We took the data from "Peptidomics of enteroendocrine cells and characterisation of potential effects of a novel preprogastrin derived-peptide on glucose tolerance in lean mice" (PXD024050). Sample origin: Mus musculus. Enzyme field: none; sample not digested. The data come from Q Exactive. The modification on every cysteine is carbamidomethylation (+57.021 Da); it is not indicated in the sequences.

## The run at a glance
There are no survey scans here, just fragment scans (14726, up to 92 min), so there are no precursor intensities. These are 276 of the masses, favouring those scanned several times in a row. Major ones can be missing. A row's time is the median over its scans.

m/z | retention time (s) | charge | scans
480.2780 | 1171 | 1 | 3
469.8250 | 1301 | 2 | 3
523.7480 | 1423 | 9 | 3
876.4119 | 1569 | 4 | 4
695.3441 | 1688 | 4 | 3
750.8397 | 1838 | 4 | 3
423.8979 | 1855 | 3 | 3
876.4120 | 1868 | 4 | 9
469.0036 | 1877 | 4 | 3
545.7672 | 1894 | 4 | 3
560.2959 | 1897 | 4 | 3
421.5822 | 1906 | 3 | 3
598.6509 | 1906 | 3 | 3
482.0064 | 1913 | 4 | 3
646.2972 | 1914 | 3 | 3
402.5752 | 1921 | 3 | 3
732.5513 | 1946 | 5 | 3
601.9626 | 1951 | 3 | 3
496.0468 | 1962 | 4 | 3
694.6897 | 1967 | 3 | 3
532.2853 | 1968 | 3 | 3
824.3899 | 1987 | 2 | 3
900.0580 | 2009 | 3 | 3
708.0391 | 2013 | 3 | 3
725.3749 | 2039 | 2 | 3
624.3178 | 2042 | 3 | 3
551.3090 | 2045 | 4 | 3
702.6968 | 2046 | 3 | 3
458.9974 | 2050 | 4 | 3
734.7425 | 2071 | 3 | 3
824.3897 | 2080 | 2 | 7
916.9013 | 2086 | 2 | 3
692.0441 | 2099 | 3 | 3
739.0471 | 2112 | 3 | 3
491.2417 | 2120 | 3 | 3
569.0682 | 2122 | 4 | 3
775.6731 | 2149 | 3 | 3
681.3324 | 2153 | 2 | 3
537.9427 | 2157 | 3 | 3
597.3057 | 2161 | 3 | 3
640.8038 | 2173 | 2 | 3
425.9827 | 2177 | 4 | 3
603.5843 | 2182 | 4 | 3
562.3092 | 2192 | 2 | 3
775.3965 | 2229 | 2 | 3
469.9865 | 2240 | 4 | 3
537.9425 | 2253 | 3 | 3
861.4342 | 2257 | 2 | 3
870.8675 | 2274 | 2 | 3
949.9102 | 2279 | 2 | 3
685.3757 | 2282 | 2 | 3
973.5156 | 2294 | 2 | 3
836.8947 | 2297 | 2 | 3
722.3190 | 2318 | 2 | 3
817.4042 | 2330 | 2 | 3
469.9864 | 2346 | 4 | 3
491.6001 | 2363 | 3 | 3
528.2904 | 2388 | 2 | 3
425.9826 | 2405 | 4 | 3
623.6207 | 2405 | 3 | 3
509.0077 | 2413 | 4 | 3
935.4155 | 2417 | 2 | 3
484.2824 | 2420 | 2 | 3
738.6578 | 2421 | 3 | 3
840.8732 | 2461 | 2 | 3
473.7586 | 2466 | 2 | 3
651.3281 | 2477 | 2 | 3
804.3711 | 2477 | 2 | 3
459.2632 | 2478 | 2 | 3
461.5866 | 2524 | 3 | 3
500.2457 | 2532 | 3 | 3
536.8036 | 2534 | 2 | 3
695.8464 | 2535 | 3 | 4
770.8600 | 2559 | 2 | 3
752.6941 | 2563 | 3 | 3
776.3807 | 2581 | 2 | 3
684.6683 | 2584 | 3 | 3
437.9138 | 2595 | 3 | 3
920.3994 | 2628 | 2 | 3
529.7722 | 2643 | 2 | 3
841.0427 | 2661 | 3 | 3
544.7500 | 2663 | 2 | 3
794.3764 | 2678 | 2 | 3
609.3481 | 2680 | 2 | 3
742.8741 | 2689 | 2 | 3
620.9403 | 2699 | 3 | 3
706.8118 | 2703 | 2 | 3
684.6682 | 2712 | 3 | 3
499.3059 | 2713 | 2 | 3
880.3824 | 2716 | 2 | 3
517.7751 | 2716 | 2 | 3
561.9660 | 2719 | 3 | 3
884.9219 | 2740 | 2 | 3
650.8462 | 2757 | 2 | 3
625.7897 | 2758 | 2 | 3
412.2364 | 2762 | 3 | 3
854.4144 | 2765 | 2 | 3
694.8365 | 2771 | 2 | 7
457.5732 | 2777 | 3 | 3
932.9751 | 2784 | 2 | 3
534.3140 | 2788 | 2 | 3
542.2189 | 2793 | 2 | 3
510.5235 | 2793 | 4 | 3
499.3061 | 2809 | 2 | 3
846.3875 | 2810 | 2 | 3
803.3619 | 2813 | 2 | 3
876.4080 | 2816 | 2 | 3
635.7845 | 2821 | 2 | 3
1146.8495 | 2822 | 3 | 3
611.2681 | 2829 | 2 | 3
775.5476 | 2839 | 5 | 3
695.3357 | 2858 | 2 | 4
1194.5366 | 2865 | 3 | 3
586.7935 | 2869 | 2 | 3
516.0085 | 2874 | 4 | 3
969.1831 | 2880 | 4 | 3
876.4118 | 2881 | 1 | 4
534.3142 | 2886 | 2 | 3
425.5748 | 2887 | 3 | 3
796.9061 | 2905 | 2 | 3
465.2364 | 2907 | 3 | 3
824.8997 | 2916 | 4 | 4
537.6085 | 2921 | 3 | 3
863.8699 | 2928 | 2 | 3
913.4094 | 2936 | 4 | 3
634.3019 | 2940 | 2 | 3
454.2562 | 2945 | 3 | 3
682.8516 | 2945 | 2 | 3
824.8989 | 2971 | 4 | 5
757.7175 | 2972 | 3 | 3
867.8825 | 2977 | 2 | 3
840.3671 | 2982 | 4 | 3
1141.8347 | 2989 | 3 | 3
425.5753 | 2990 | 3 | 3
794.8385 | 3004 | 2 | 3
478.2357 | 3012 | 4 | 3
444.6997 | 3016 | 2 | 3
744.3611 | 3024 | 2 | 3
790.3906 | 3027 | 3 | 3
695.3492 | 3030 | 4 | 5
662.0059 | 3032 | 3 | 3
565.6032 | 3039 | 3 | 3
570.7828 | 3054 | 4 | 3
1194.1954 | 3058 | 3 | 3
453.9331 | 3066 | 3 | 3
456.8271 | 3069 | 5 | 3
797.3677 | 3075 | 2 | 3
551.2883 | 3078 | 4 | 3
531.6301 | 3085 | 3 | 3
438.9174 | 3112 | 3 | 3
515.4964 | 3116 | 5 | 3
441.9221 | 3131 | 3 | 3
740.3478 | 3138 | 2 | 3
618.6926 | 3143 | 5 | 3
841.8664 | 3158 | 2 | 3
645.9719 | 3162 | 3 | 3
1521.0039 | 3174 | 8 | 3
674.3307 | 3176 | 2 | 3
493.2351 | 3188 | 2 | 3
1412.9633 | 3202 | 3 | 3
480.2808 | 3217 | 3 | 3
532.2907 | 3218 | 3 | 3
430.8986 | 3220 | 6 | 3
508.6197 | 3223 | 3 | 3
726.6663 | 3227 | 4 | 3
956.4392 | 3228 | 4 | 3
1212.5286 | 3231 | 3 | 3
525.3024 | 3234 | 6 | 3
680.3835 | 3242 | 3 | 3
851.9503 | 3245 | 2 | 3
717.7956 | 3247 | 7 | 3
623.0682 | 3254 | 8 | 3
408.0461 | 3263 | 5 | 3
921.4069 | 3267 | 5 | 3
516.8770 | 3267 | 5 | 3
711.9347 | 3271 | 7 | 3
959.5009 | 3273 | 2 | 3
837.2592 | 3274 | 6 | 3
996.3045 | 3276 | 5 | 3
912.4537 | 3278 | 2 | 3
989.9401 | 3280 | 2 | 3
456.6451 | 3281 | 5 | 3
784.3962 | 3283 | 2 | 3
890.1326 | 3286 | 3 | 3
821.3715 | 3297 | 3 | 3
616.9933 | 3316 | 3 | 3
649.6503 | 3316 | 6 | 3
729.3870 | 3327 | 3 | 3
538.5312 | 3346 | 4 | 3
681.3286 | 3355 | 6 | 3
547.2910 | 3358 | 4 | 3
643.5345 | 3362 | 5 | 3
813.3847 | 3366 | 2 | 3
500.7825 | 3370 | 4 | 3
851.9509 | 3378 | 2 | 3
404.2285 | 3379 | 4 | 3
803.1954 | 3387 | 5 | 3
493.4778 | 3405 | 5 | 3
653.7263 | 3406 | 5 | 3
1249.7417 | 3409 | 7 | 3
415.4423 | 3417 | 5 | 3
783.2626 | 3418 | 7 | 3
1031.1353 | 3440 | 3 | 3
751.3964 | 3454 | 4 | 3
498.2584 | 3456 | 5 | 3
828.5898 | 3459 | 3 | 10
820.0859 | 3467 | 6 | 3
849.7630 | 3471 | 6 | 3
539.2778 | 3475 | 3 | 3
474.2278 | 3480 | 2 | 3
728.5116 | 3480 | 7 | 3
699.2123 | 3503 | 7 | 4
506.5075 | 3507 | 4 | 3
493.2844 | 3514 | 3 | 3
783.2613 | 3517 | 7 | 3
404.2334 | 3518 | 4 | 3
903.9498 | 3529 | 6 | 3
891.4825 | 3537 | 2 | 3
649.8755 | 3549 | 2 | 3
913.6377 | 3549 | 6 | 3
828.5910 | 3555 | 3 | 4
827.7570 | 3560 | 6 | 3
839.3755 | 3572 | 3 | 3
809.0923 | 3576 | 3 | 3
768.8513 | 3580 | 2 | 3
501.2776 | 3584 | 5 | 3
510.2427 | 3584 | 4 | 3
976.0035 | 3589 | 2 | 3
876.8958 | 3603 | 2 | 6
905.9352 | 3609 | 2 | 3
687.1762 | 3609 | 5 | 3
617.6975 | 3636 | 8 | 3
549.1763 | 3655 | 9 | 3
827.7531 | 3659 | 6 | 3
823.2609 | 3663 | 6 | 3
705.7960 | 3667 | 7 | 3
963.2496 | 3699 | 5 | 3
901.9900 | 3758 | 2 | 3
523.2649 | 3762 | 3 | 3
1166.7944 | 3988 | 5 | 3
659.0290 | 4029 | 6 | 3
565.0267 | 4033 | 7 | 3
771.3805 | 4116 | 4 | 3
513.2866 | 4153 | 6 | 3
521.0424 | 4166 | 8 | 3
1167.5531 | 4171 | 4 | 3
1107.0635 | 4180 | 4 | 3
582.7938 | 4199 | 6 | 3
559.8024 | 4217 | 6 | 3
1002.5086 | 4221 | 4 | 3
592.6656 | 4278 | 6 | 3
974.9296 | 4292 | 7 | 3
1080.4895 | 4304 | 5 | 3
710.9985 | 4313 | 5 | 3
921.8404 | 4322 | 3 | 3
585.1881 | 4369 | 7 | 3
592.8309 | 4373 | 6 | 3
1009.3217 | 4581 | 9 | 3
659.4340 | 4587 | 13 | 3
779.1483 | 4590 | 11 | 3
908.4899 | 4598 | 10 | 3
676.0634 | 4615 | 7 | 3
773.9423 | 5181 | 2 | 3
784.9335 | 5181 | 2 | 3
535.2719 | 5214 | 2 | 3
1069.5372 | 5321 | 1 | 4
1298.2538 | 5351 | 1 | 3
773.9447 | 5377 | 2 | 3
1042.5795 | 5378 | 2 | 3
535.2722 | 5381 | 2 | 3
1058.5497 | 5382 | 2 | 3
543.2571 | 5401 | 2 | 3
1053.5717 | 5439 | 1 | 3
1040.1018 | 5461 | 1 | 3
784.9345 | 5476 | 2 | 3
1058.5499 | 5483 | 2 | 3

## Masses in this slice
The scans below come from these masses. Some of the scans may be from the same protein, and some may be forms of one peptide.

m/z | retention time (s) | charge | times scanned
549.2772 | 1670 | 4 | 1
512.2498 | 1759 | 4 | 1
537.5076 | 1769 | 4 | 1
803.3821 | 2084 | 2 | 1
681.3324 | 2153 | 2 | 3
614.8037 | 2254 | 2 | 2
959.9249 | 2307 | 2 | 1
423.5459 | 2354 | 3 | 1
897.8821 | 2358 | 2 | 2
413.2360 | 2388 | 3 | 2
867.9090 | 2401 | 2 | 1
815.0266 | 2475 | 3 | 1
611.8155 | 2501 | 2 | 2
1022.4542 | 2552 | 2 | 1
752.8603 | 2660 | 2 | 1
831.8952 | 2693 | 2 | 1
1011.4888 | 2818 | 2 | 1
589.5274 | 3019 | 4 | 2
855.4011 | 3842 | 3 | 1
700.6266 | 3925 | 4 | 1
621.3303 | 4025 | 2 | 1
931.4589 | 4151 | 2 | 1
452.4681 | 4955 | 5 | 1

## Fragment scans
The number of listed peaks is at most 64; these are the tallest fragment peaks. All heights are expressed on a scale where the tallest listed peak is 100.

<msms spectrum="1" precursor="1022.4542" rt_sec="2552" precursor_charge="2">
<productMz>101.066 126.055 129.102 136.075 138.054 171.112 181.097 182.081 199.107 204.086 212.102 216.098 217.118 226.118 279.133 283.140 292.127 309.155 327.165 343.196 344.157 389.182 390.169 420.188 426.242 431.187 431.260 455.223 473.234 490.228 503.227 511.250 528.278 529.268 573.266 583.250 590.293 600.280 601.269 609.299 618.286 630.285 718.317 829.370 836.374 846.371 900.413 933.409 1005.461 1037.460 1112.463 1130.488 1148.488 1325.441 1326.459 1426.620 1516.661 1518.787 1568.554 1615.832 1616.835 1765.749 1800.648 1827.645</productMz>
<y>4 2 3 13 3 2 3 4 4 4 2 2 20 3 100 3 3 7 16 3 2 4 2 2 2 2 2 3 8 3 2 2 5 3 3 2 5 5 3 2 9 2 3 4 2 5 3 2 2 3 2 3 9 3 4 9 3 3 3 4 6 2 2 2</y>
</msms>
Explained peaks: 279.133 [y(2)+] | 327.165 [int. PTQ] | 136.075 [immonium Y] | 1426.620 [y(13)+] | 618.286 [b(6)+] | 309.155 [int. PTQ-H2O] | 590.293 [a(6)+] | 600.280 [b(6)-H2O+] | 182.081 [y(1)+] | 389.182 [b(4)+] | 199.107 [int. PT] | 490.228 [b(5)+] | 283.140 [int. QPG] | 226.118 [int. QP] | 900.413 [b(9)+] | 181.097 [int. PT-H2O] | 292.127 [b(3)+] | 503.227 [int. PGQGY] | 431.187 [int. SQQS] | 171.112 [int. PT-CO] | 344.157 [int. SQQ] | 216.098 [int. SQ] | 390.169 [y(3)-NH3+] | 609.299 [int. PTQPGQ]
Sequence: GAYPTQPGQGYSQQSSQPY 0.90

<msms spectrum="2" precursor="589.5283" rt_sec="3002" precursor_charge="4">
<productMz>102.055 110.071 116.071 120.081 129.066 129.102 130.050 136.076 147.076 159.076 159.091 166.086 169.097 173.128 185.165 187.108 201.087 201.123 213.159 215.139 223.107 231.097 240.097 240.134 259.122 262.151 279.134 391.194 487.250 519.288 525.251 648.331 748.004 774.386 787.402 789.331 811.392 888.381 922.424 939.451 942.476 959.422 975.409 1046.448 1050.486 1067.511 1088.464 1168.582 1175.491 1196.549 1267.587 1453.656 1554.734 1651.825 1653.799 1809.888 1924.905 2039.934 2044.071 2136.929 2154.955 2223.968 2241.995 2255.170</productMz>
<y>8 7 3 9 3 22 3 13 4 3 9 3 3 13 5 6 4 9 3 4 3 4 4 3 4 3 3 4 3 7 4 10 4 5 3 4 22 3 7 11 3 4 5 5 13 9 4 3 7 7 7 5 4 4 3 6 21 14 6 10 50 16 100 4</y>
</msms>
Explained peaks: 2241.995 [y(18)+] | 2154.955 [y(17)+] | 811.392 [y(6)+] | 1924.905 [y(15)+] | 2223.968 [y(18)-H2O+] | 2039.934 [y(16)+] | 1050.486 [y(8)-NH3+] | 136.076 [immonium Y] | 173.128 [a(2)+] | 939.451 [y(7)+] | 648.331 [y(5)+] | 201.123 [b(2)+] | 159.091 [immonium W] | 1067.511 [y(8)+] | 102.055 [immonium E] | 1267.587 [y(10)+] | 1196.549 [y(9)+] | 519.288 [y(4)+] | 922.424 [y(7)-NH3+] | 1809.888 [y(14)+] | 1453.656 [y(11)+] | 748.004 [y(18)+++] | 525.251 [y(8)-H2O++] | 391.194 [y(3)+] | 201.087 [int. AE] | 1653.799 [y(13)+] | 262.151 [y(2)+]
Sequence: LSDDDRVTWAEQQYEKERS 0.99

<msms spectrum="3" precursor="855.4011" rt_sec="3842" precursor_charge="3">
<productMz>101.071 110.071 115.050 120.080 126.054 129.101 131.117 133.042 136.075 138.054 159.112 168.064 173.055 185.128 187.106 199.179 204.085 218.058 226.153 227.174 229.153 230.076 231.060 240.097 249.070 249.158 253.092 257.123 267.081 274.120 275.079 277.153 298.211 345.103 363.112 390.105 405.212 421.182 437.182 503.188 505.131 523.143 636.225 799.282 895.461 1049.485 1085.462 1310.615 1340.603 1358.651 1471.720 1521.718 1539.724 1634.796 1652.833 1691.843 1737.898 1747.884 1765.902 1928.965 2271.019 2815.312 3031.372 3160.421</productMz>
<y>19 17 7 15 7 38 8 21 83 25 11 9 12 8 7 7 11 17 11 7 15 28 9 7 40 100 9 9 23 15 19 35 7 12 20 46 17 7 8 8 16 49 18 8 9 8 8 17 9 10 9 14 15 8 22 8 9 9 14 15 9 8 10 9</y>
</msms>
Explained peaks: 249.158 [a(2)+] | 136.075 [immonium Y] | 523.143 [y(5)+] | 390.105 [int. CGGD] | 249.070 [y(2)+] | 277.153 [b(2)+] | 230.076 [int. GGD] | 1652.833 [b(14)+] | 133.042 [immonium C(cam)] | 363.112 [y(4)+] | 275.079 [int. CGG] | 101.071 [immonium Q] | 636.225 [y(6)+] | 405.212 [b(3)+] | 218.058 [int. CG] | 505.131 [y(5)-H2O+] | 274.120 [int. LC] | 1539.724 [b(13)+] | 1928.965 [b(16)+] | 1765.902 [b(15)+] | 1521.718 [b(13)-H2O+] | 345.103 [y(4)-H2O+] | 173.055 [int. GD] | 231.060 [y(2)-H2O+] | 2271.019 [y(20)-NH3+] | 1340.603 [b(11)+] | 1747.884 [b(15)-H2O+] | 1737.898 [a(15)+] | 257.123 [int. QQ] | 437.182 [int. YLC] | 1634.796 [b(14)-H2O+] | 1049.485 [b(9)+] | 799.282 [y(7)+] | 185.128 [int. AL] | 115.050 [int. GG] | 199.179 [int. LL-CO] | 227.174 [int. LL] | 298.211 [int. ALL]
Sequence: YIQQDTKGDYQKALLYLCGGDD 0.99

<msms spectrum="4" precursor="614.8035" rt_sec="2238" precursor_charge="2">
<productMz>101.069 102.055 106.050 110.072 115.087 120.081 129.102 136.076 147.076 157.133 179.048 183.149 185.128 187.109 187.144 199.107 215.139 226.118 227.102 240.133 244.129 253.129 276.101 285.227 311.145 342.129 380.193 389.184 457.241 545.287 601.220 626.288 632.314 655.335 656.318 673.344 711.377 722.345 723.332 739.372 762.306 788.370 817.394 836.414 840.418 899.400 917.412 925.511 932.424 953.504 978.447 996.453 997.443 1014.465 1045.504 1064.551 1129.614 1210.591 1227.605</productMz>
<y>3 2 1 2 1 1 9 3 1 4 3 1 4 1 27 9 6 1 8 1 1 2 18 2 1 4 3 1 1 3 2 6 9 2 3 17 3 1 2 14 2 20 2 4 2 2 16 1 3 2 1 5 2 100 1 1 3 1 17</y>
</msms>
Explained peaks: 1014.465 [y(8)+] | 187.144 [a(2)+] | 788.370 [y(6)+] | 276.101 [y(2)+] | 673.344 [y(5)+] | 917.412 [y(7)+] | 739.372 [int. PEDQRL] | 199.107 [int. PE-CO] | 227.102 [int. PE] | 215.139 [b(2)+] | 626.288 [int. PEDQR] | 996.453 [y(8)-H2O+] | 342.129 [int. PED] | 179.048 [y(1)+] | 101.069 [immonium Q] | 656.318 [y(5)-NH3+] | 545.287 [y(4)+] | 899.400 [y(7)-H2O+] | 953.504 [b(8)+] | 840.418 [b(7)+] | 997.443 [y(8)-NH3+] | 102.055 [immonium E] | 925.511 [a(8)+] | 389.184 [y(3)+]
Sequence: TLPEDQRLPC 0.99

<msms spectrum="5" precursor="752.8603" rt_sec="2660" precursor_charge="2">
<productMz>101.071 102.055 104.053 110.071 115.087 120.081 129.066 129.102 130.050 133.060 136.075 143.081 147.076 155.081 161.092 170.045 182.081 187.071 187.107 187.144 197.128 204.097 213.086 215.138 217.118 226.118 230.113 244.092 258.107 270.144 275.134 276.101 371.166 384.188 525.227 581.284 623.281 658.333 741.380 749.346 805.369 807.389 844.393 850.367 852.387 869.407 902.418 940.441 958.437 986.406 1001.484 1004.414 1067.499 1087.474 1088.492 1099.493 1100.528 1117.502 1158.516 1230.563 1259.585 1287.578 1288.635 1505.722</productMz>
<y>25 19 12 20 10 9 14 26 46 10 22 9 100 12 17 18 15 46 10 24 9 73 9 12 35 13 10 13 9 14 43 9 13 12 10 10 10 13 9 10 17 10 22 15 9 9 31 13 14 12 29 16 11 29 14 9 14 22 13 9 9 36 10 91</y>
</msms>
Explained peaks: 147.076 [y(1)+] | 204.097 [y(2)+] | 187.071 [y(2)-NH3+] | 130.050 [y(1)-NH3+] | 275.134 [y(3)+] | 101.071 [immonium Q] | 1117.502 [b(10)+] | 102.055 [immonium E] | 161.092 [a(2)+] | 1004.414 [b(9)+] | 129.066 [y(1)-H2O+] | 270.144 [b(3)-H2O+] | 986.406 [b(9)-H2O+] | 258.107 [y(3)-NH3+] | 1099.493 [b(10)-H2O+]
Sequence: TSVQTEDDQLIAGQ 0.90

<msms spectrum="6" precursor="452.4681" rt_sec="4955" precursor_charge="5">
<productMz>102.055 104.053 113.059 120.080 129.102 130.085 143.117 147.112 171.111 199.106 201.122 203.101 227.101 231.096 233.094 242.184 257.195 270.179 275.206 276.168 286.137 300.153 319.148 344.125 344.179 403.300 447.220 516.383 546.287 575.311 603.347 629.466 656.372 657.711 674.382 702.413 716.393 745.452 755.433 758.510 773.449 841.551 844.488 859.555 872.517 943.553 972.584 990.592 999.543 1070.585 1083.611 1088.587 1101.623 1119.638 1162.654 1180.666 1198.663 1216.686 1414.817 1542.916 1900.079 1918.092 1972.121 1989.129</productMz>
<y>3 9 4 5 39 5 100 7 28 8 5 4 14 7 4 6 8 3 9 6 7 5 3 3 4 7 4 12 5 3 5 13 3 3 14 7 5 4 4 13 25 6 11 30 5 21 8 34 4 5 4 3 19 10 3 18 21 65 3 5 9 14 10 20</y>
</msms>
Explained peaks: 143.117 [a(2)+] | 1216.686 [y(10)+] | 129.102 [y(1)-H2O+] | 990.592 [y(8)+] | 859.555 [y(7)+] | 171.111 [b(2)+] | 943.553 [b(9)+] | 1989.129 [y(17)+] | 1101.623 [y(9)-H2O+] | 227.101 [int. PE] | 1918.092 [y(16)+] | 629.466 [y(5)+] | 758.510 [y(6)+] | 516.383 [y(4)+] | 844.488 [b(8)+] | 1119.638 [y(9)+] | 104.053 [immonium M] | 275.206 [y(2)+] | 1900.079 [y(16)-H2O+] | 257.195 [y(2)-H2O+] | 972.584 [y(8)-H2O+] | 199.106 [int. PE-CO] | 147.112 [y(1)+] | 231.096 [int. TE] | 286.137 [int. VAD] | 403.300 [y(3)+] | 276.168 [int. FK] | 242.184 [a(3)+] | 841.551 [y(7)-H2O+] | 716.393 [b(7)+] | 120.080 [immonium F] | 130.085 [y(1)-NH3+] | 300.153 [int. ADL] | 1542.916 [y(13)+] | 344.179 [int. TEI] | 447.220 [int. ADLF] | 203.101 [int. TE-CO] | 233.094 [int. MT] | 270.179 [b(3)+] | 1414.817 [y(12)+] | 102.055 [immonium E]
Sequence: GIVADLFKVVPEMTEILKKK 0.99

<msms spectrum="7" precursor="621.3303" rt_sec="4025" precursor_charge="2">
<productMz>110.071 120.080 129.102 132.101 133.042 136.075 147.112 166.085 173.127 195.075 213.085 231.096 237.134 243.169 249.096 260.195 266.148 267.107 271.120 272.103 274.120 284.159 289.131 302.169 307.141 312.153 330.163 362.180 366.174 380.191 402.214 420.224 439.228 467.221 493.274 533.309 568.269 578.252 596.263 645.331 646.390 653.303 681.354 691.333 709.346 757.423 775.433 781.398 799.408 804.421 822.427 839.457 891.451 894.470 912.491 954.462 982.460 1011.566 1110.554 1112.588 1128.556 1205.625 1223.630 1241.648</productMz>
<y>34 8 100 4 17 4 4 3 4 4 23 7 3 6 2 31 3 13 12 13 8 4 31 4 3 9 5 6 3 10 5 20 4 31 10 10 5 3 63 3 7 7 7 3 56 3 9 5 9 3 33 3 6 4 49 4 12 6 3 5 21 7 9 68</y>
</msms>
Explained peaks: 1241.648 [prec+] | 596.263 [b(5)+] | 709.346 [b(6)+] | 912.491 [y(7)+] | 110.071 [immonium H] | 822.427 [b(7)+] | 289.131 [int. CK] | 260.195 [y(2)+] | 467.221 [b(4)+] | 213.085 [b(2)-H2O+] | 420.224 [y(3)+] | 133.042 [immonium C(cam)] | 267.107 [int. HE] | 982.460 [b(8)+] | 380.191 [int. HEI] | 493.274 [int. HEIL] | 533.309 [y(4)+] | 312.153 [b(3)-H2O+] | 775.433 [y(6)+] | 274.120 [int. LC] | 681.354 [a(6)+] | 646.390 [y(5)+] | 231.096 [b(2)+] | 1011.566 [y(8)+] | 243.169 [y(2)-NH3+] | 362.180 [int. HEI-H2O] | 330.163 [b(3)+] | 568.269 [a(5)+] | 402.214 [y(3)-H2O+] | 439.228 [a(4)+] | 132.101 [y(1)+] | 954.462 [a(8)+] | 302.169 [a(3)+] | 691.333 [b(6)-H2O+] | 1110.554 [b(9)+] | 366.174 [int. VHE] | 804.421 [b(7)-H2O+] | 237.134 [int. VH] | 757.423 [y(6)-H2O+] | 578.252 [b(5)-H2O+] | 249.096 [int. HE-H2O]
Sequence: [Acetyl]-STVHEILCKL 0.99

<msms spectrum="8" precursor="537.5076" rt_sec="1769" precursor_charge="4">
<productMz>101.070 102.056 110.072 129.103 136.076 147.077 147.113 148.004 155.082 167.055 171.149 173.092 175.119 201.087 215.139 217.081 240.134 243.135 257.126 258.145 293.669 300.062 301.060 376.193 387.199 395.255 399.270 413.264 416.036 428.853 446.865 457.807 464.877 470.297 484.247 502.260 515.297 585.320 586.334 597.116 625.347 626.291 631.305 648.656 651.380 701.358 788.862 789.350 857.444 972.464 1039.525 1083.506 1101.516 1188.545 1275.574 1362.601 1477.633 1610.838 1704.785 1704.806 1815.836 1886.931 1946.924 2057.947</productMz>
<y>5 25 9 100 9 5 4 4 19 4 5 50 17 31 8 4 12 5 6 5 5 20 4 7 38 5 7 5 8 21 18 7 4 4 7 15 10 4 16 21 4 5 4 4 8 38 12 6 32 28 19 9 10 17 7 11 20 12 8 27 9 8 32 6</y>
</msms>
Explained peaks: 173.092 [a(2)+] | 387.199 [y(3)+] | 701.358 [y(6)+] | 857.444 [y(8)+] | 1946.924 [y(18)+] | 201.087 [b(2)+] | 972.464 [y(9)+] | 1704.806 [y(16)+] | 102.056 [immonium E] | 1477.633 [y(14)+] | 175.119 [y(1)+] | 1188.545 [y(11)+] | 586.334 [y(5)+] | 788.862 [y(15)++] | 1362.601 [y(13)+] | 1101.516 [y(10)+] | 515.297 [y(4)+] | 1083.506 [y(10)-H2O+] | 1815.836 [y(17)-H2O+] | 215.139 [int. EL-CO] | 1275.574 [y(12)+] | 2057.947 [y(19)-H2O+] | 293.669 [y(5)++] | 243.135 [int. EL] | 258.145 [y(4)++] | 470.297 [int. LEKV] | 217.081 [int. SE]
Sequence: AELEKVDSSSEDGVDAKPDR 0.99

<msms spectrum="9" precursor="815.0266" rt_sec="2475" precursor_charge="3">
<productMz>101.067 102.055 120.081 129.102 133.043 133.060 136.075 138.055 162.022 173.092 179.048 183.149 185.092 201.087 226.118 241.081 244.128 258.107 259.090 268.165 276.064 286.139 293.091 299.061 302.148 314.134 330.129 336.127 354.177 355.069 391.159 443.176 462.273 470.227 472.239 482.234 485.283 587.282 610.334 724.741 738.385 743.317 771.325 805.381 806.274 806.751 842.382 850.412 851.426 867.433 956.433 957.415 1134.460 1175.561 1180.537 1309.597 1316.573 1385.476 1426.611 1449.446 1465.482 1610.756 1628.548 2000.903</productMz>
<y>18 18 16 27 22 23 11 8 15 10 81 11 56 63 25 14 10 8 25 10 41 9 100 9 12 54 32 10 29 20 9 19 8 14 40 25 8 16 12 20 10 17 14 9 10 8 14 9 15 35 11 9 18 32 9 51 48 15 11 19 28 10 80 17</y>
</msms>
Explained peaks: 293.091 [y(2)+] | 179.048 [y(1)+] | 185.092 [b(2)+] | 314.134 [b(3)+] | 1309.597 [b(11)+] | 276.064 [y(2)-NH3+] | 330.129 [int. AEE] | 354.177 [int. PQQ] | 482.234 [int. PQQQ] | 133.043 [immonium C(cam)] | 443.176 [b(4)+] | 1134.460 [y(11)+] | 102.055 [immonium E] | 2000.903 [y(18)+] | 470.227 [int. PLGSD] | 610.334 [int. PQQQK] | 268.165 [int. PLG] | 738.385 [int. PQQQKQ] | 286.139 [a(3)+]
Sequence: [Acetyl]-AAEEPQQQKQEPLGSDSEGVNC 0.90

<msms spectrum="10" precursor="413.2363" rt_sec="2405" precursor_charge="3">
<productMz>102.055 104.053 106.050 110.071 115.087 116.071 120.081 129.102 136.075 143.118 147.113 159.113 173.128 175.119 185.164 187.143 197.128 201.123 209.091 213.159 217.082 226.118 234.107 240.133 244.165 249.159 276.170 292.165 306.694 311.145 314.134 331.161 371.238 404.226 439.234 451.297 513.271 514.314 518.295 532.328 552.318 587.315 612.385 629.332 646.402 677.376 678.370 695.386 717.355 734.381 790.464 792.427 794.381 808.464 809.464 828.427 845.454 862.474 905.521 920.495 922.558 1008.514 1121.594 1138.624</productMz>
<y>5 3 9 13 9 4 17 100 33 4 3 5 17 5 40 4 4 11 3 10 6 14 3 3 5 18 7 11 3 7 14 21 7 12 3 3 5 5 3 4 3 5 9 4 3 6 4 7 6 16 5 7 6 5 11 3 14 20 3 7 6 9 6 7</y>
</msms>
Explained peaks: 185.164 [a(2)+] | 136.075 [immonium Y] | 331.161 [y(3)+] | 862.474 [y(7)+] | 120.081 [immonium F] | 734.381 [y(6)+] | 314.134 [y(3)-NH3+] | 845.454 [y(7)-NH3+] | 404.226 [int. FKQ] | 213.159 [b(2)+] | 106.050 [y(1)+] | 1008.514 [y(8)-NH3+] | 1138.624 [y(9)+] | 1121.594 [y(9)-NH3+] | 717.355 [y(6)-NH3+] | 217.082 [y(2)-NH3+] | 513.271 [y(8)++] | 587.315 [y(5)+] | 552.318 [int. LYKF] | 439.234 [int. YKF] | 234.107 [y(2)+]
Sequence: VLYKFKQPQS 0.99

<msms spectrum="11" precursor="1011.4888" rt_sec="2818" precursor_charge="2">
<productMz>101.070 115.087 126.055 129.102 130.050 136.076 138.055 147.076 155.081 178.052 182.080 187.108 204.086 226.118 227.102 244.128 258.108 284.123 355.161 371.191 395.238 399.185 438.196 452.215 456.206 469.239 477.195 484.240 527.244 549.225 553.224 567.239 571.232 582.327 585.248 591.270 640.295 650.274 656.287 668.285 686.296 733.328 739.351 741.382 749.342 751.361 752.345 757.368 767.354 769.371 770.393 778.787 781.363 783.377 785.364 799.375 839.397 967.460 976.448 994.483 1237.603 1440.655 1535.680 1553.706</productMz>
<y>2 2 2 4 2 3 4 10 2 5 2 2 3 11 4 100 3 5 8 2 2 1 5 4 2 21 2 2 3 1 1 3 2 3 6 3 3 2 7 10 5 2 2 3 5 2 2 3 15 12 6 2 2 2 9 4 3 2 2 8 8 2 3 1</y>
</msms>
Explained peaks: 244.128 [y(2)+] | 469.239 [y(4)+] | 767.354 [b(8)-H2O+] | 226.118 [y(2)-H2O+] | 147.076 [y(1)+] | 668.285 [b(7)-H2O+] | 785.364 [b(8)+] | 1237.603 [y(11)+] | 355.161 [b(4)+] | 656.287 [int. PATEQE] | 585.248 [b(6)+] | 284.123 [b(3)+] | 686.296 [b(7)+] | 438.196 [b(5)-H2O+] | 227.102 [y(2)-NH3+] | 452.215 [y(4)-NH3+] | 567.239 [b(6)-H2O+] | 582.327 [y(5)+] | 527.244 [int. PATEQ] | 757.368 [a(8)+] | 258.108 [int. EQ] | 101.070 [immonium Q] | 130.050 [y(1)-NH3+] | 1440.655 [b(14)+] | 155.081 [b(2)+] | 371.191 [int. QEL] | 456.206 [b(5)+] | 399.185 [int. PATE]
Sequence: PGEATETVPATEQELPQPQ 0.99

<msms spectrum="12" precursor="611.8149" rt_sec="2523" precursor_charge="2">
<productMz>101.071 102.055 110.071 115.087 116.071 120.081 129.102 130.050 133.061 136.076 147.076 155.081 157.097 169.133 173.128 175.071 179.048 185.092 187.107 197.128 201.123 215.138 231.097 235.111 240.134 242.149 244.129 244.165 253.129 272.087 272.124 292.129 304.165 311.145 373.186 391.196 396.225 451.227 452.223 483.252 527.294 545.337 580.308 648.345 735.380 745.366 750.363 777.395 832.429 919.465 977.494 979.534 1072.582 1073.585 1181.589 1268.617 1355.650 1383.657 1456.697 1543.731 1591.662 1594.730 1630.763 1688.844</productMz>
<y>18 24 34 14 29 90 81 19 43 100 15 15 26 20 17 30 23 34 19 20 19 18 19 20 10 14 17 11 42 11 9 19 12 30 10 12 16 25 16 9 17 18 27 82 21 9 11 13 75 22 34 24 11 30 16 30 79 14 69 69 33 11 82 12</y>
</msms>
Explained peaks: 120.081 [immonium F] | 648.345 [y(6)+] | 129.102 [a(2)+] | 832.429 [y(8)+] | 253.129 [y(2)+] | 110.071 [immonium H] | 580.308 [int. PSPVAQ] | 157.097 [b(2)+] | 451.227 [y(9)-H2O++] | 919.465 [y(9)+] | 735.380 [y(7)+] | 292.129 [int. GFS] | 101.071 [immonium Q] | 396.225 [int. PVAQ] | 452.223 [y(4)+] | 391.196 [b(4)+] | 304.165 [b(3)+] | 373.186 [b(4)-H2O+] | 272.124 [int. SPS]
Sequence: VGFSPSPVAQPH 0.99

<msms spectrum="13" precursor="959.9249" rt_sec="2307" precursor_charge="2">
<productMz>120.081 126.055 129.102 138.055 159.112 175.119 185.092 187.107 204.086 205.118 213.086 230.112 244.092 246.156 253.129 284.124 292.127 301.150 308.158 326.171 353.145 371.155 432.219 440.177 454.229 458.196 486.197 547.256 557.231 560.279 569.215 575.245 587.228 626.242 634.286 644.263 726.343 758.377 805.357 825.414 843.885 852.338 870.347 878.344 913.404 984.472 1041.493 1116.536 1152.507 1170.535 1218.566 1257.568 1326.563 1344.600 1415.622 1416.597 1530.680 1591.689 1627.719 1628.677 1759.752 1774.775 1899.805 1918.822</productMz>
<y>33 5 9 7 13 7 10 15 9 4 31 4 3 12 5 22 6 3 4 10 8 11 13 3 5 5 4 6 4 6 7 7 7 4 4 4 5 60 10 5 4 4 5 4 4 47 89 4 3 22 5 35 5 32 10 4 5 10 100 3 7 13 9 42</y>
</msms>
Explained peaks: 1627.719 [y(16)+] | 1041.493 [y(10)+] | 758.377 [y(7)+] | 984.472 [y(9)+] | 1257.568 [y(12)+] | 120.081 [immonium F] | 1344.600 [y(13)+] | 213.086 [int. PD] | 284.124 [int. PDA] | 1170.535 [y(11)+] | 432.219 [y(4)+] | 1774.775 [y(17)+] | 246.156 [y(2)+] | 371.155 [int. PDAS] | 185.092 [int. PD-CO] | 805.357 [y(16)-H2O++] | 175.119 [y(1)+] | 587.228 [int. PDASSE] | 575.245 [b(6)+] | 560.279 [y(5)+] | 292.127 [b(3)+] | 557.231 [b(6)-H2O+] | 644.263 [b(7)-H2O+] | 486.197 [b(5)-H2O+] | 230.112 [int. TQ] | 878.344 [b(9)+]
Sequence: SGFPDASSEGPEPTQGEAR 0.99

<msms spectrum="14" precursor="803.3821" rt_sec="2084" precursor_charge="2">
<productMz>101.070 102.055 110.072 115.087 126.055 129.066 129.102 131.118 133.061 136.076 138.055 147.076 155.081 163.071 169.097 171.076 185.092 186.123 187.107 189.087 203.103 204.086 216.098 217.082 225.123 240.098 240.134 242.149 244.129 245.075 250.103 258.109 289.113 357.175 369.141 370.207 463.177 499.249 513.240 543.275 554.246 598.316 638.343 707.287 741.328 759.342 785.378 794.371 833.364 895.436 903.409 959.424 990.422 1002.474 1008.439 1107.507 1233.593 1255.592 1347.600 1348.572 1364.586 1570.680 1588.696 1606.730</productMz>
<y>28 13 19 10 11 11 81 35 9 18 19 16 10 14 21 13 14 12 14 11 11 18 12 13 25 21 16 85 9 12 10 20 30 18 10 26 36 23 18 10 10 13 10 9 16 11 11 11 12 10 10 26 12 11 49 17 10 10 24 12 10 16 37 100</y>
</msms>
Explained peaks: 242.149 [b(2)+] | 1008.439 [y(10)+] | 101.070 [immonium Q] | 370.207 [b(3)+] | 225.123 [b(2)-NH3+] | 1347.600 [y(13)-NH3+] | 499.249 [b(4)+] | 357.175 [int. QEV] | 1107.507 [y(11)+] | 163.071 [y(2)+] | 598.316 [b(5)+] | 102.055 [immonium E] | 990.422 [y(10)-H2O+] | 794.371 [prec-H2O++] | 250.103 [y(3)+]
Sequence: IQQEVGKLEDDTSGS 0.99

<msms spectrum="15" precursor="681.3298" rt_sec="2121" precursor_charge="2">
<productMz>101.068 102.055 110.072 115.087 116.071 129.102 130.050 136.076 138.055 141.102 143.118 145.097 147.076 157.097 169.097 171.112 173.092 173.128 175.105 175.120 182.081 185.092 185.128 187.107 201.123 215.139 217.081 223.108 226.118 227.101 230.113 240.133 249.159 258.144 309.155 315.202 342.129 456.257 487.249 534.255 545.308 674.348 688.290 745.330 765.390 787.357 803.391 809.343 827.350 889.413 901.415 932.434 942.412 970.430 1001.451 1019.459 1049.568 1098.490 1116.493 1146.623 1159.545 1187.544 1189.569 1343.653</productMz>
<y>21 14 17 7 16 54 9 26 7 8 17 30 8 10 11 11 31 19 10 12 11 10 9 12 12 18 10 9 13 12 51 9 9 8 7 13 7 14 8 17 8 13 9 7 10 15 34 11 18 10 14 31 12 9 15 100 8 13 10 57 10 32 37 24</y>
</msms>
Explained peaks: 1019.459 [y(8)+] | 230.113 [b(3)+] | 1189.569 [y(10)+] | 803.391 [y(6)+] | 1187.544 [b(11)+] | 932.434 [y(7)+] | 173.092 [b(2)+] | 145.097 [a(2)+] | 1001.451 [y(8)-H2O+] | 102.055 [immonium E] | 674.348 [y(5)+] | 175.120 [y(1)+] | 1159.545 [a(11)+] | 240.133 [int. GLS-H2O] | 258.144 [int. GLS] | 545.308 [y(4)+]
Sequence: TAGLSEEEQLER 0.99

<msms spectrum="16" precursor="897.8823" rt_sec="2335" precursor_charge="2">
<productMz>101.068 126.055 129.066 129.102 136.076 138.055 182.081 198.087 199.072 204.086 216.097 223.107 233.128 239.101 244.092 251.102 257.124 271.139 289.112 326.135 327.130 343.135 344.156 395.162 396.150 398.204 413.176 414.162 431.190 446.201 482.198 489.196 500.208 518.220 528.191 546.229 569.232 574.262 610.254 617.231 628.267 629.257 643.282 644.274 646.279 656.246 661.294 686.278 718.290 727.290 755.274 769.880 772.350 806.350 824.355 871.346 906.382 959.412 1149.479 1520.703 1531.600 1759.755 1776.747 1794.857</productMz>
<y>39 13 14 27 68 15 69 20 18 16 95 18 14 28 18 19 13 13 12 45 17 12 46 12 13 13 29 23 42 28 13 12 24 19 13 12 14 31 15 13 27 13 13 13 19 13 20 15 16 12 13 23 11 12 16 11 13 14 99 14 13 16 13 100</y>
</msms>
Explained peaks: 1149.479 [y(10)+] | 216.097 [b(2)+] | 182.081 [y(1)+] | 136.076 [immonium Y] | 344.156 [b(3)+] | 326.135 [y(3)+] | 431.190 [b(4)+] | 574.262 [int. PYGQQ] | 413.176 [b(4)-H2O+] | 239.101 [y(2)+] | 446.201 [int. QPYG] | 628.267 [b(6)-H2O+] | 500.208 [b(5)-H2O+] | 414.162 [b(4)-NH3+] | 198.087 [b(2)-H2O+] | 661.294 [int. PYGQQS] | 251.102 [int. SY] | 646.279 [b(6)+] | 518.220 [b(5)+] | 223.107 [int. SY-CO] | 199.072 [b(2)-NH3+] | 327.130 [b(3)-NH3+] | 686.278 [y(6)-H2O+] | 906.382 [b(8)+] | 257.124 [int. QQ] | 629.257 [b(6)-NH3+] | 489.196 [y(4)+] | 871.346 [y(8)-H2O+]
Sequence: SQQSSQPYGQQSYSGY 0.99

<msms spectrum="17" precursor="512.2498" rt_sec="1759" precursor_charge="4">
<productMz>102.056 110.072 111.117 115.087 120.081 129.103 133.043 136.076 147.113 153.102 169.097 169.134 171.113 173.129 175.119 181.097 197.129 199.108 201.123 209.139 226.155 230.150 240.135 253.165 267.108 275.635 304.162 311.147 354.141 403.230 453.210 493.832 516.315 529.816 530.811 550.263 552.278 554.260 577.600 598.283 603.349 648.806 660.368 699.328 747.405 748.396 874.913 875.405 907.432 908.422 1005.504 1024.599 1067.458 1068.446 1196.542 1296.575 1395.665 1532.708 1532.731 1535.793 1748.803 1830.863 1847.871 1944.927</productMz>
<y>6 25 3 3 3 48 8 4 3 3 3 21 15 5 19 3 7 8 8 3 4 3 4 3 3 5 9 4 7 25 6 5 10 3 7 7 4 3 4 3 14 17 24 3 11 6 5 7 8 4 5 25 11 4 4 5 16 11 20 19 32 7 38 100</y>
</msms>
Explained peaks: 1944.927 [y(17)+] | 1847.871 [y(16)+] | 1748.803 [y(15)+] | 403.230 [y(3)+] | 110.072 [immonium H] | 660.368 [y(6)+] | 169.134 [int. PV-CO] | 1532.731 [y(13)+] | 175.119 [y(1)+] | 648.806 [y(11)++] | 1395.665 [y(12)+] | 171.113 [a(2)+] | 603.349 [y(5)+] | 1067.458 [y(9)+] | 747.405 [y(7)+] | 516.315 [y(4)+] | 304.162 [y(2)+] | 201.123 [int. VT] | 199.108 [b(2)+] | 907.432 [y(8)+] | 133.043 [immonium C(cam)] | 354.141 [int. SEH] | 550.263 [int. PVSEH] | 197.129 [int. PV] | 1830.863 [y(16)-NH3+] | 453.210 [int. VSEH] | 102.056 [immonium E] | 874.913 [y(15)++] | 173.129 [int. VT-CO] | 598.283 [y(10)++] | 181.097 [b(2)-H2O+] | 267.108 [int. EH] | 230.150 [int. TK]
Sequence: TPVSEHVTKCCSGSLVER 0.99

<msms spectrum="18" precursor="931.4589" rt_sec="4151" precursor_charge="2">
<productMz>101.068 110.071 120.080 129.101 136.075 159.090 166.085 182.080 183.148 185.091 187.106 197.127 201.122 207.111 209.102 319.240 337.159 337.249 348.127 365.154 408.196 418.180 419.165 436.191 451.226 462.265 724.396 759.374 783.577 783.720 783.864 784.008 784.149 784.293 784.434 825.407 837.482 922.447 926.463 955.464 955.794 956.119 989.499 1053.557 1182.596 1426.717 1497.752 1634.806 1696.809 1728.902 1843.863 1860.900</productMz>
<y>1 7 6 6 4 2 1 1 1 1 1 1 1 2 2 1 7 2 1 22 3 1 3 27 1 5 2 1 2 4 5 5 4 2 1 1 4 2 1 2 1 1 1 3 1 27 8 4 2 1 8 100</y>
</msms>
Explained peaks: 1426.717 [y(12)+] | 436.191 [b(4)+] | 365.154 [b(3)+] | 1497.752 [y(13)+] | 110.071 [immonium H] | 337.159 [a(3)+] | 120.080 [immonium F] | 1634.806 [y(14)+] | 837.482 [y(7)+] | 1053.557 [y(9)+] | 408.196 [a(4)+] | 419.165 [b(4)-NH3+] | 1696.809 [b(15)+] | 209.102 [int. HA] | 724.396 [y(6)+] | 922.447 [prec-H2O++] | 201.122 [int. IS] | 166.085 [y(1)+] | 1182.596 [y(10)+] | 418.180 [b(4)-H2O+] | 348.127 [b(3)-NH3+]
Sequence: [Acetyl]-ANHAPFETDISTLTRF 0.99

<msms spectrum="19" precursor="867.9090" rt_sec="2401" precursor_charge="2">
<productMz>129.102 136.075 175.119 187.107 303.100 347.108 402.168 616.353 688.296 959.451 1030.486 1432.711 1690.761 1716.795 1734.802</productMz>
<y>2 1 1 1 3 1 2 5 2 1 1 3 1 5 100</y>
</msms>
Explained peaks: 1734.802 [prec+] | 616.353 [y(5)+] | 303.100 [b(2)+] | 1432.711 [y(14)+] | 688.296 [b(6)+] | 402.168 [b(3)+] | 175.119 [y(1)+] | 1030.486 [y(10)-NH3+] | 959.451 [y(9)-NH3+]
Sequence: [Acetyl]-MEVSQAASGTDGVRER 0.90

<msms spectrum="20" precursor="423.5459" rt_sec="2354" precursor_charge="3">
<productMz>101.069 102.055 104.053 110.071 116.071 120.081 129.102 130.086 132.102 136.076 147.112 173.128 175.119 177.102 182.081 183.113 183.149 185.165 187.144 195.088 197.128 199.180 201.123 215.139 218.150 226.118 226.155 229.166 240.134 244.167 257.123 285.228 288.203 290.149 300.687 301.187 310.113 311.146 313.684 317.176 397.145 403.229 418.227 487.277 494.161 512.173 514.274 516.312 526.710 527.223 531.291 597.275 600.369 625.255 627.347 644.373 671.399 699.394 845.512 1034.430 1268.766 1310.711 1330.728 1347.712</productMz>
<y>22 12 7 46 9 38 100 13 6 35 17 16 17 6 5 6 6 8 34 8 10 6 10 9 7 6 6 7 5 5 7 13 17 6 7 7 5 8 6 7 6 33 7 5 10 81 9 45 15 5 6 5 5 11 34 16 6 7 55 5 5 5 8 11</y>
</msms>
Explained peaks: 512.173 [b(5)+] | 110.071 [immonium H] | 516.312 [y(4)+] | 627.347 [y(5)-NH3+] | 403.229 [y(3)+] | 288.203 [y(2)+] | 644.373 [y(5)+] | 625.255 [b(6)+] | 494.161 [b(5)-H2O+] | 195.088 [b(2)+] | 397.145 [b(4)+] | 132.102 [y(1)+] | 313.684 [y(5)-H2O++] | 310.113 [b(3)+]
Sequence: HGDSDLQLDRI 0.99

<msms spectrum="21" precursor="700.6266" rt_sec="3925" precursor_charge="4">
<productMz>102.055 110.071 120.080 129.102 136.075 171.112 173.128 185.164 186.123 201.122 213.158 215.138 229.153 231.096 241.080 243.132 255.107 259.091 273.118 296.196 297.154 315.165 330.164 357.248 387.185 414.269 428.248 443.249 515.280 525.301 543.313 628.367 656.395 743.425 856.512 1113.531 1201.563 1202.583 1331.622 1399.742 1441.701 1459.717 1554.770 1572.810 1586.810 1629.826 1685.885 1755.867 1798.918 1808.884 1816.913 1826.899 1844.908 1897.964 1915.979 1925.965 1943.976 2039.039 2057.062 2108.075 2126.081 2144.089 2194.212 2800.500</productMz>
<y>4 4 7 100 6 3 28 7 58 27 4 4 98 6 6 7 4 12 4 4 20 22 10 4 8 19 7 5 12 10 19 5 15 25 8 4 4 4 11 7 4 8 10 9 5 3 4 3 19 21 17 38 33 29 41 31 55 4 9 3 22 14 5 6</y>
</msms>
Explained peaks: 1925.965 [b(16)+] | 1897.964 [a(16)+] | 515.280 [b(5)+] | 428.248 [b(4)+] | 120.080 [immonium F] | 628.367 [b(6)+] | 102.055 [immonium E] | 110.071 [immonium H]
Sequence: KEIGSLEEFFKDIKTCHLPLNPAL 0.50

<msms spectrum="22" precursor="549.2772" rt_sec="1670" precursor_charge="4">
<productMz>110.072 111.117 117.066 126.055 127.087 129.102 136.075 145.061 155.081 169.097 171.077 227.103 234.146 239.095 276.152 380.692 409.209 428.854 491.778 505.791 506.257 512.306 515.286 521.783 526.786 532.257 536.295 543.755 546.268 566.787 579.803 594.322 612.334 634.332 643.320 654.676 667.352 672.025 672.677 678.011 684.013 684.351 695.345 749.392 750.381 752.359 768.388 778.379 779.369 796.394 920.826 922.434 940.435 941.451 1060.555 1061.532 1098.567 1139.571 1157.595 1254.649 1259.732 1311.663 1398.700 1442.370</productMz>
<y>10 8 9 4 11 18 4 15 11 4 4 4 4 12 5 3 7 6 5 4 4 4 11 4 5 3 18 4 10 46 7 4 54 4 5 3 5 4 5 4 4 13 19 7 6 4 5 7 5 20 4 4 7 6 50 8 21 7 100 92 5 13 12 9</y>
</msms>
Explained peaks: 1157.595 [y(11)+] | 1254.649 [y(12)+] | 612.334 [y(6)+] | 1060.555 [y(10)+] | 796.394 [b(8)+] | 695.345 [b(7)+] | 129.102 [y(1)-H2O+] | 145.061 [b(2)+] | 1311.663 [y(13)+] | 1398.700 [y(14)+] | 155.081 [int. GP] | 127.087 [int. GP-CO] | 515.286 [y(5)+] | 546.268 [int. PPVDH] | 110.072 [immonium H] | 117.066 [a(2)+] | 778.379 [b(8)-H2O+] | 749.392 [y(7)+] | 409.209 [int. PPVD] | 1139.571 [y(11)-H2O+] | 940.435 [b(10)+] | 750.381 [y(15)++] | 667.352 [a(7)+] | 643.320 [int. PPPVDH] | 779.369 [b(8)-NH3+] | 169.097 [int. AP] | 506.257 [int. PPPVD] | 684.013 [y(20)+++] | 234.146 [y(2)+] | 227.103 [int. PE] | 922.434 [b(10)-H2O+] | 594.322 [y(6)-H2O+]
Sequence: GSPRAPETSGPPPVDHPPPSSK 0.99

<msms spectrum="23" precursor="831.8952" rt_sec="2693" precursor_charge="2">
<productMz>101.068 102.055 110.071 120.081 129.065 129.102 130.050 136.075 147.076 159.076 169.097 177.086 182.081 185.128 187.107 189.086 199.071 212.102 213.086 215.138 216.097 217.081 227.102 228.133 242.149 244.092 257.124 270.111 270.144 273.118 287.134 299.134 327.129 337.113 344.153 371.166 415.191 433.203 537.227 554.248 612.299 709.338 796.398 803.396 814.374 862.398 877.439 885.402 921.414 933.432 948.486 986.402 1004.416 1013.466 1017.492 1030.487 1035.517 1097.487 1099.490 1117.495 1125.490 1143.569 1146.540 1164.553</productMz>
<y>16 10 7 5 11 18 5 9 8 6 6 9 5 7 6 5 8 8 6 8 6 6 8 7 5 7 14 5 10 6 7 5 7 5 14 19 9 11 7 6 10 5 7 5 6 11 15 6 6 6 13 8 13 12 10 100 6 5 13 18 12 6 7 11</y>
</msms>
Relative to scan 5, the neutral mass is about 158.07 Da heavier. The peaks in common include that scan's b(9)+ and b(10)+. Shifted by that mass: that scan's y(3)+ to 433.203 (y(5)+ here).
Explained peaks: 1117.495 [b(10)+] | 257.124 [int. AGQ] | 344.153 [y(4)-H2O+] | 1099.490 [b(10)-H2O+] | 1004.416 [b(9)+] | 433.203 [y(5)+] | 1017.492 [y(10)+] | 102.055 [immonium E] | 270.144 [b(3)-H2O+] | 177.086 [y(2)+] | 415.191 [y(5)-H2O+] | 986.402 [b(9)-H2O+] | 287.134 [y(3)-H2O+] | 273.118 [int. GQS] | 159.076 [y(2)-H2O+] | 189.086 [b(2)+] | 242.149 [int. IAG]
Sequence: TSVQTEDDQLIAGQSA 0.90

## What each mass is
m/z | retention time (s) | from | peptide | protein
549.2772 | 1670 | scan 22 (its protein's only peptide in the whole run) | GSPRAPETSGPPPVDHPPPSSK | Sra1 (rests on one peptide)
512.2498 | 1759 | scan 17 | TPVSEHVTKCCSGSLVER | Alb
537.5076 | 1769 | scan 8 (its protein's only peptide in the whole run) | AELEKVDSSSEDGVDAKPDR | Casp7 (rests on one peptide)
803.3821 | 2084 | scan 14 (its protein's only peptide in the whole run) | IQQEVGKLEDDTSGS | Sec16a (rests on one peptide)
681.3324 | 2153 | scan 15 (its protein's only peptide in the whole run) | TAGLSEEEQLER | Rhbdd1 (rests on one peptide)
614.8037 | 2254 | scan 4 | TLPEDQRLPC | Alb
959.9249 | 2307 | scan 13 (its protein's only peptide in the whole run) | SGFPDASSEGPEPTQGEAR | Cavin1 (rests on one peptide)
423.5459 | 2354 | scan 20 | HGDSDLQLDRI | Tubb5
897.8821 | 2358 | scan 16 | SQQSSQPYGQQSYSGY | Fus
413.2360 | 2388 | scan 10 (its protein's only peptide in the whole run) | VLYKFKQPQS | Maoa (rests on one peptide)
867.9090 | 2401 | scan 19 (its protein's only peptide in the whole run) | [Acetyl]-MEVSQAASGTDGVRER | Arln (rests on one peptide)
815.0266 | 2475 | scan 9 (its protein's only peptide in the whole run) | [Acetyl]-AAEEPQQQKQEPLGSDSEGVNC | Otub1 (rests on one peptide)
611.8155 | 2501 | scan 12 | VGFSPSPVAQPH | Picalm
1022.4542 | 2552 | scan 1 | GAYPTQPGQGYSQQSSQPY | Fus
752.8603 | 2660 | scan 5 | TSVQTEDDQLIAGQ | Ctnna1 (or a close relative)
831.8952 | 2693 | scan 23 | TSVQTEDDQLIAGQSA | Ctnna1 (or a close relative)
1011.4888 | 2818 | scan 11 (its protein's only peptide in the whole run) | PGEATETVPATEQELPQPQ | Naca (rests on one peptide)
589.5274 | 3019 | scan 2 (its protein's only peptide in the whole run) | LSDDDRVTWAEQQYEKERS | Pcsk1 (rests on one peptide)
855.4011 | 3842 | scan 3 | YIQQDTKGDYQKALLYLCGGDD | Anxa2
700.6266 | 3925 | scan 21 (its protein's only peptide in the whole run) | KEIGSLEEFFKDIKTCHLPLNPAL (uncertain) | Pik3c2g, if the peptide is right (rests on one peptide)
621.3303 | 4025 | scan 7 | [Acetyl]-STVHEILCKL | Anxa2
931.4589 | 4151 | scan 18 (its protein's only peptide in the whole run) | [Acetyl]-ANHAPFETDISTLTRF | Fbp1 (rests on one peptide)
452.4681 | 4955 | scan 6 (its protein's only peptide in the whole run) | GIVADLFKVVPEMTEILKKK | Etfa (rests on one peptide)

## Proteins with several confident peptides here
- Scans 1 and 16: 2 peptides of RNA-binding protein FUS (Fus, P56959). These scans cover residues 15-41 of its 518 residues.
- Scans 3 and 7: 2 peptides of Annexin A2 (Anxa2, P07356). These scans cover residues 2-11 and 318-339 of its 339 residues.
- Scans 4 and 17: 2 peptides of Albumin (Alb, P07724). These scans cover residues 463-472 and 491-508 of its 608 residues.
- Scans 5 and 23: 2 peptides of Catenin alpha-1 (Ctnna1, P26231). These scans cover residues 654-669 of its 906 residues. Each could also come from a close relative.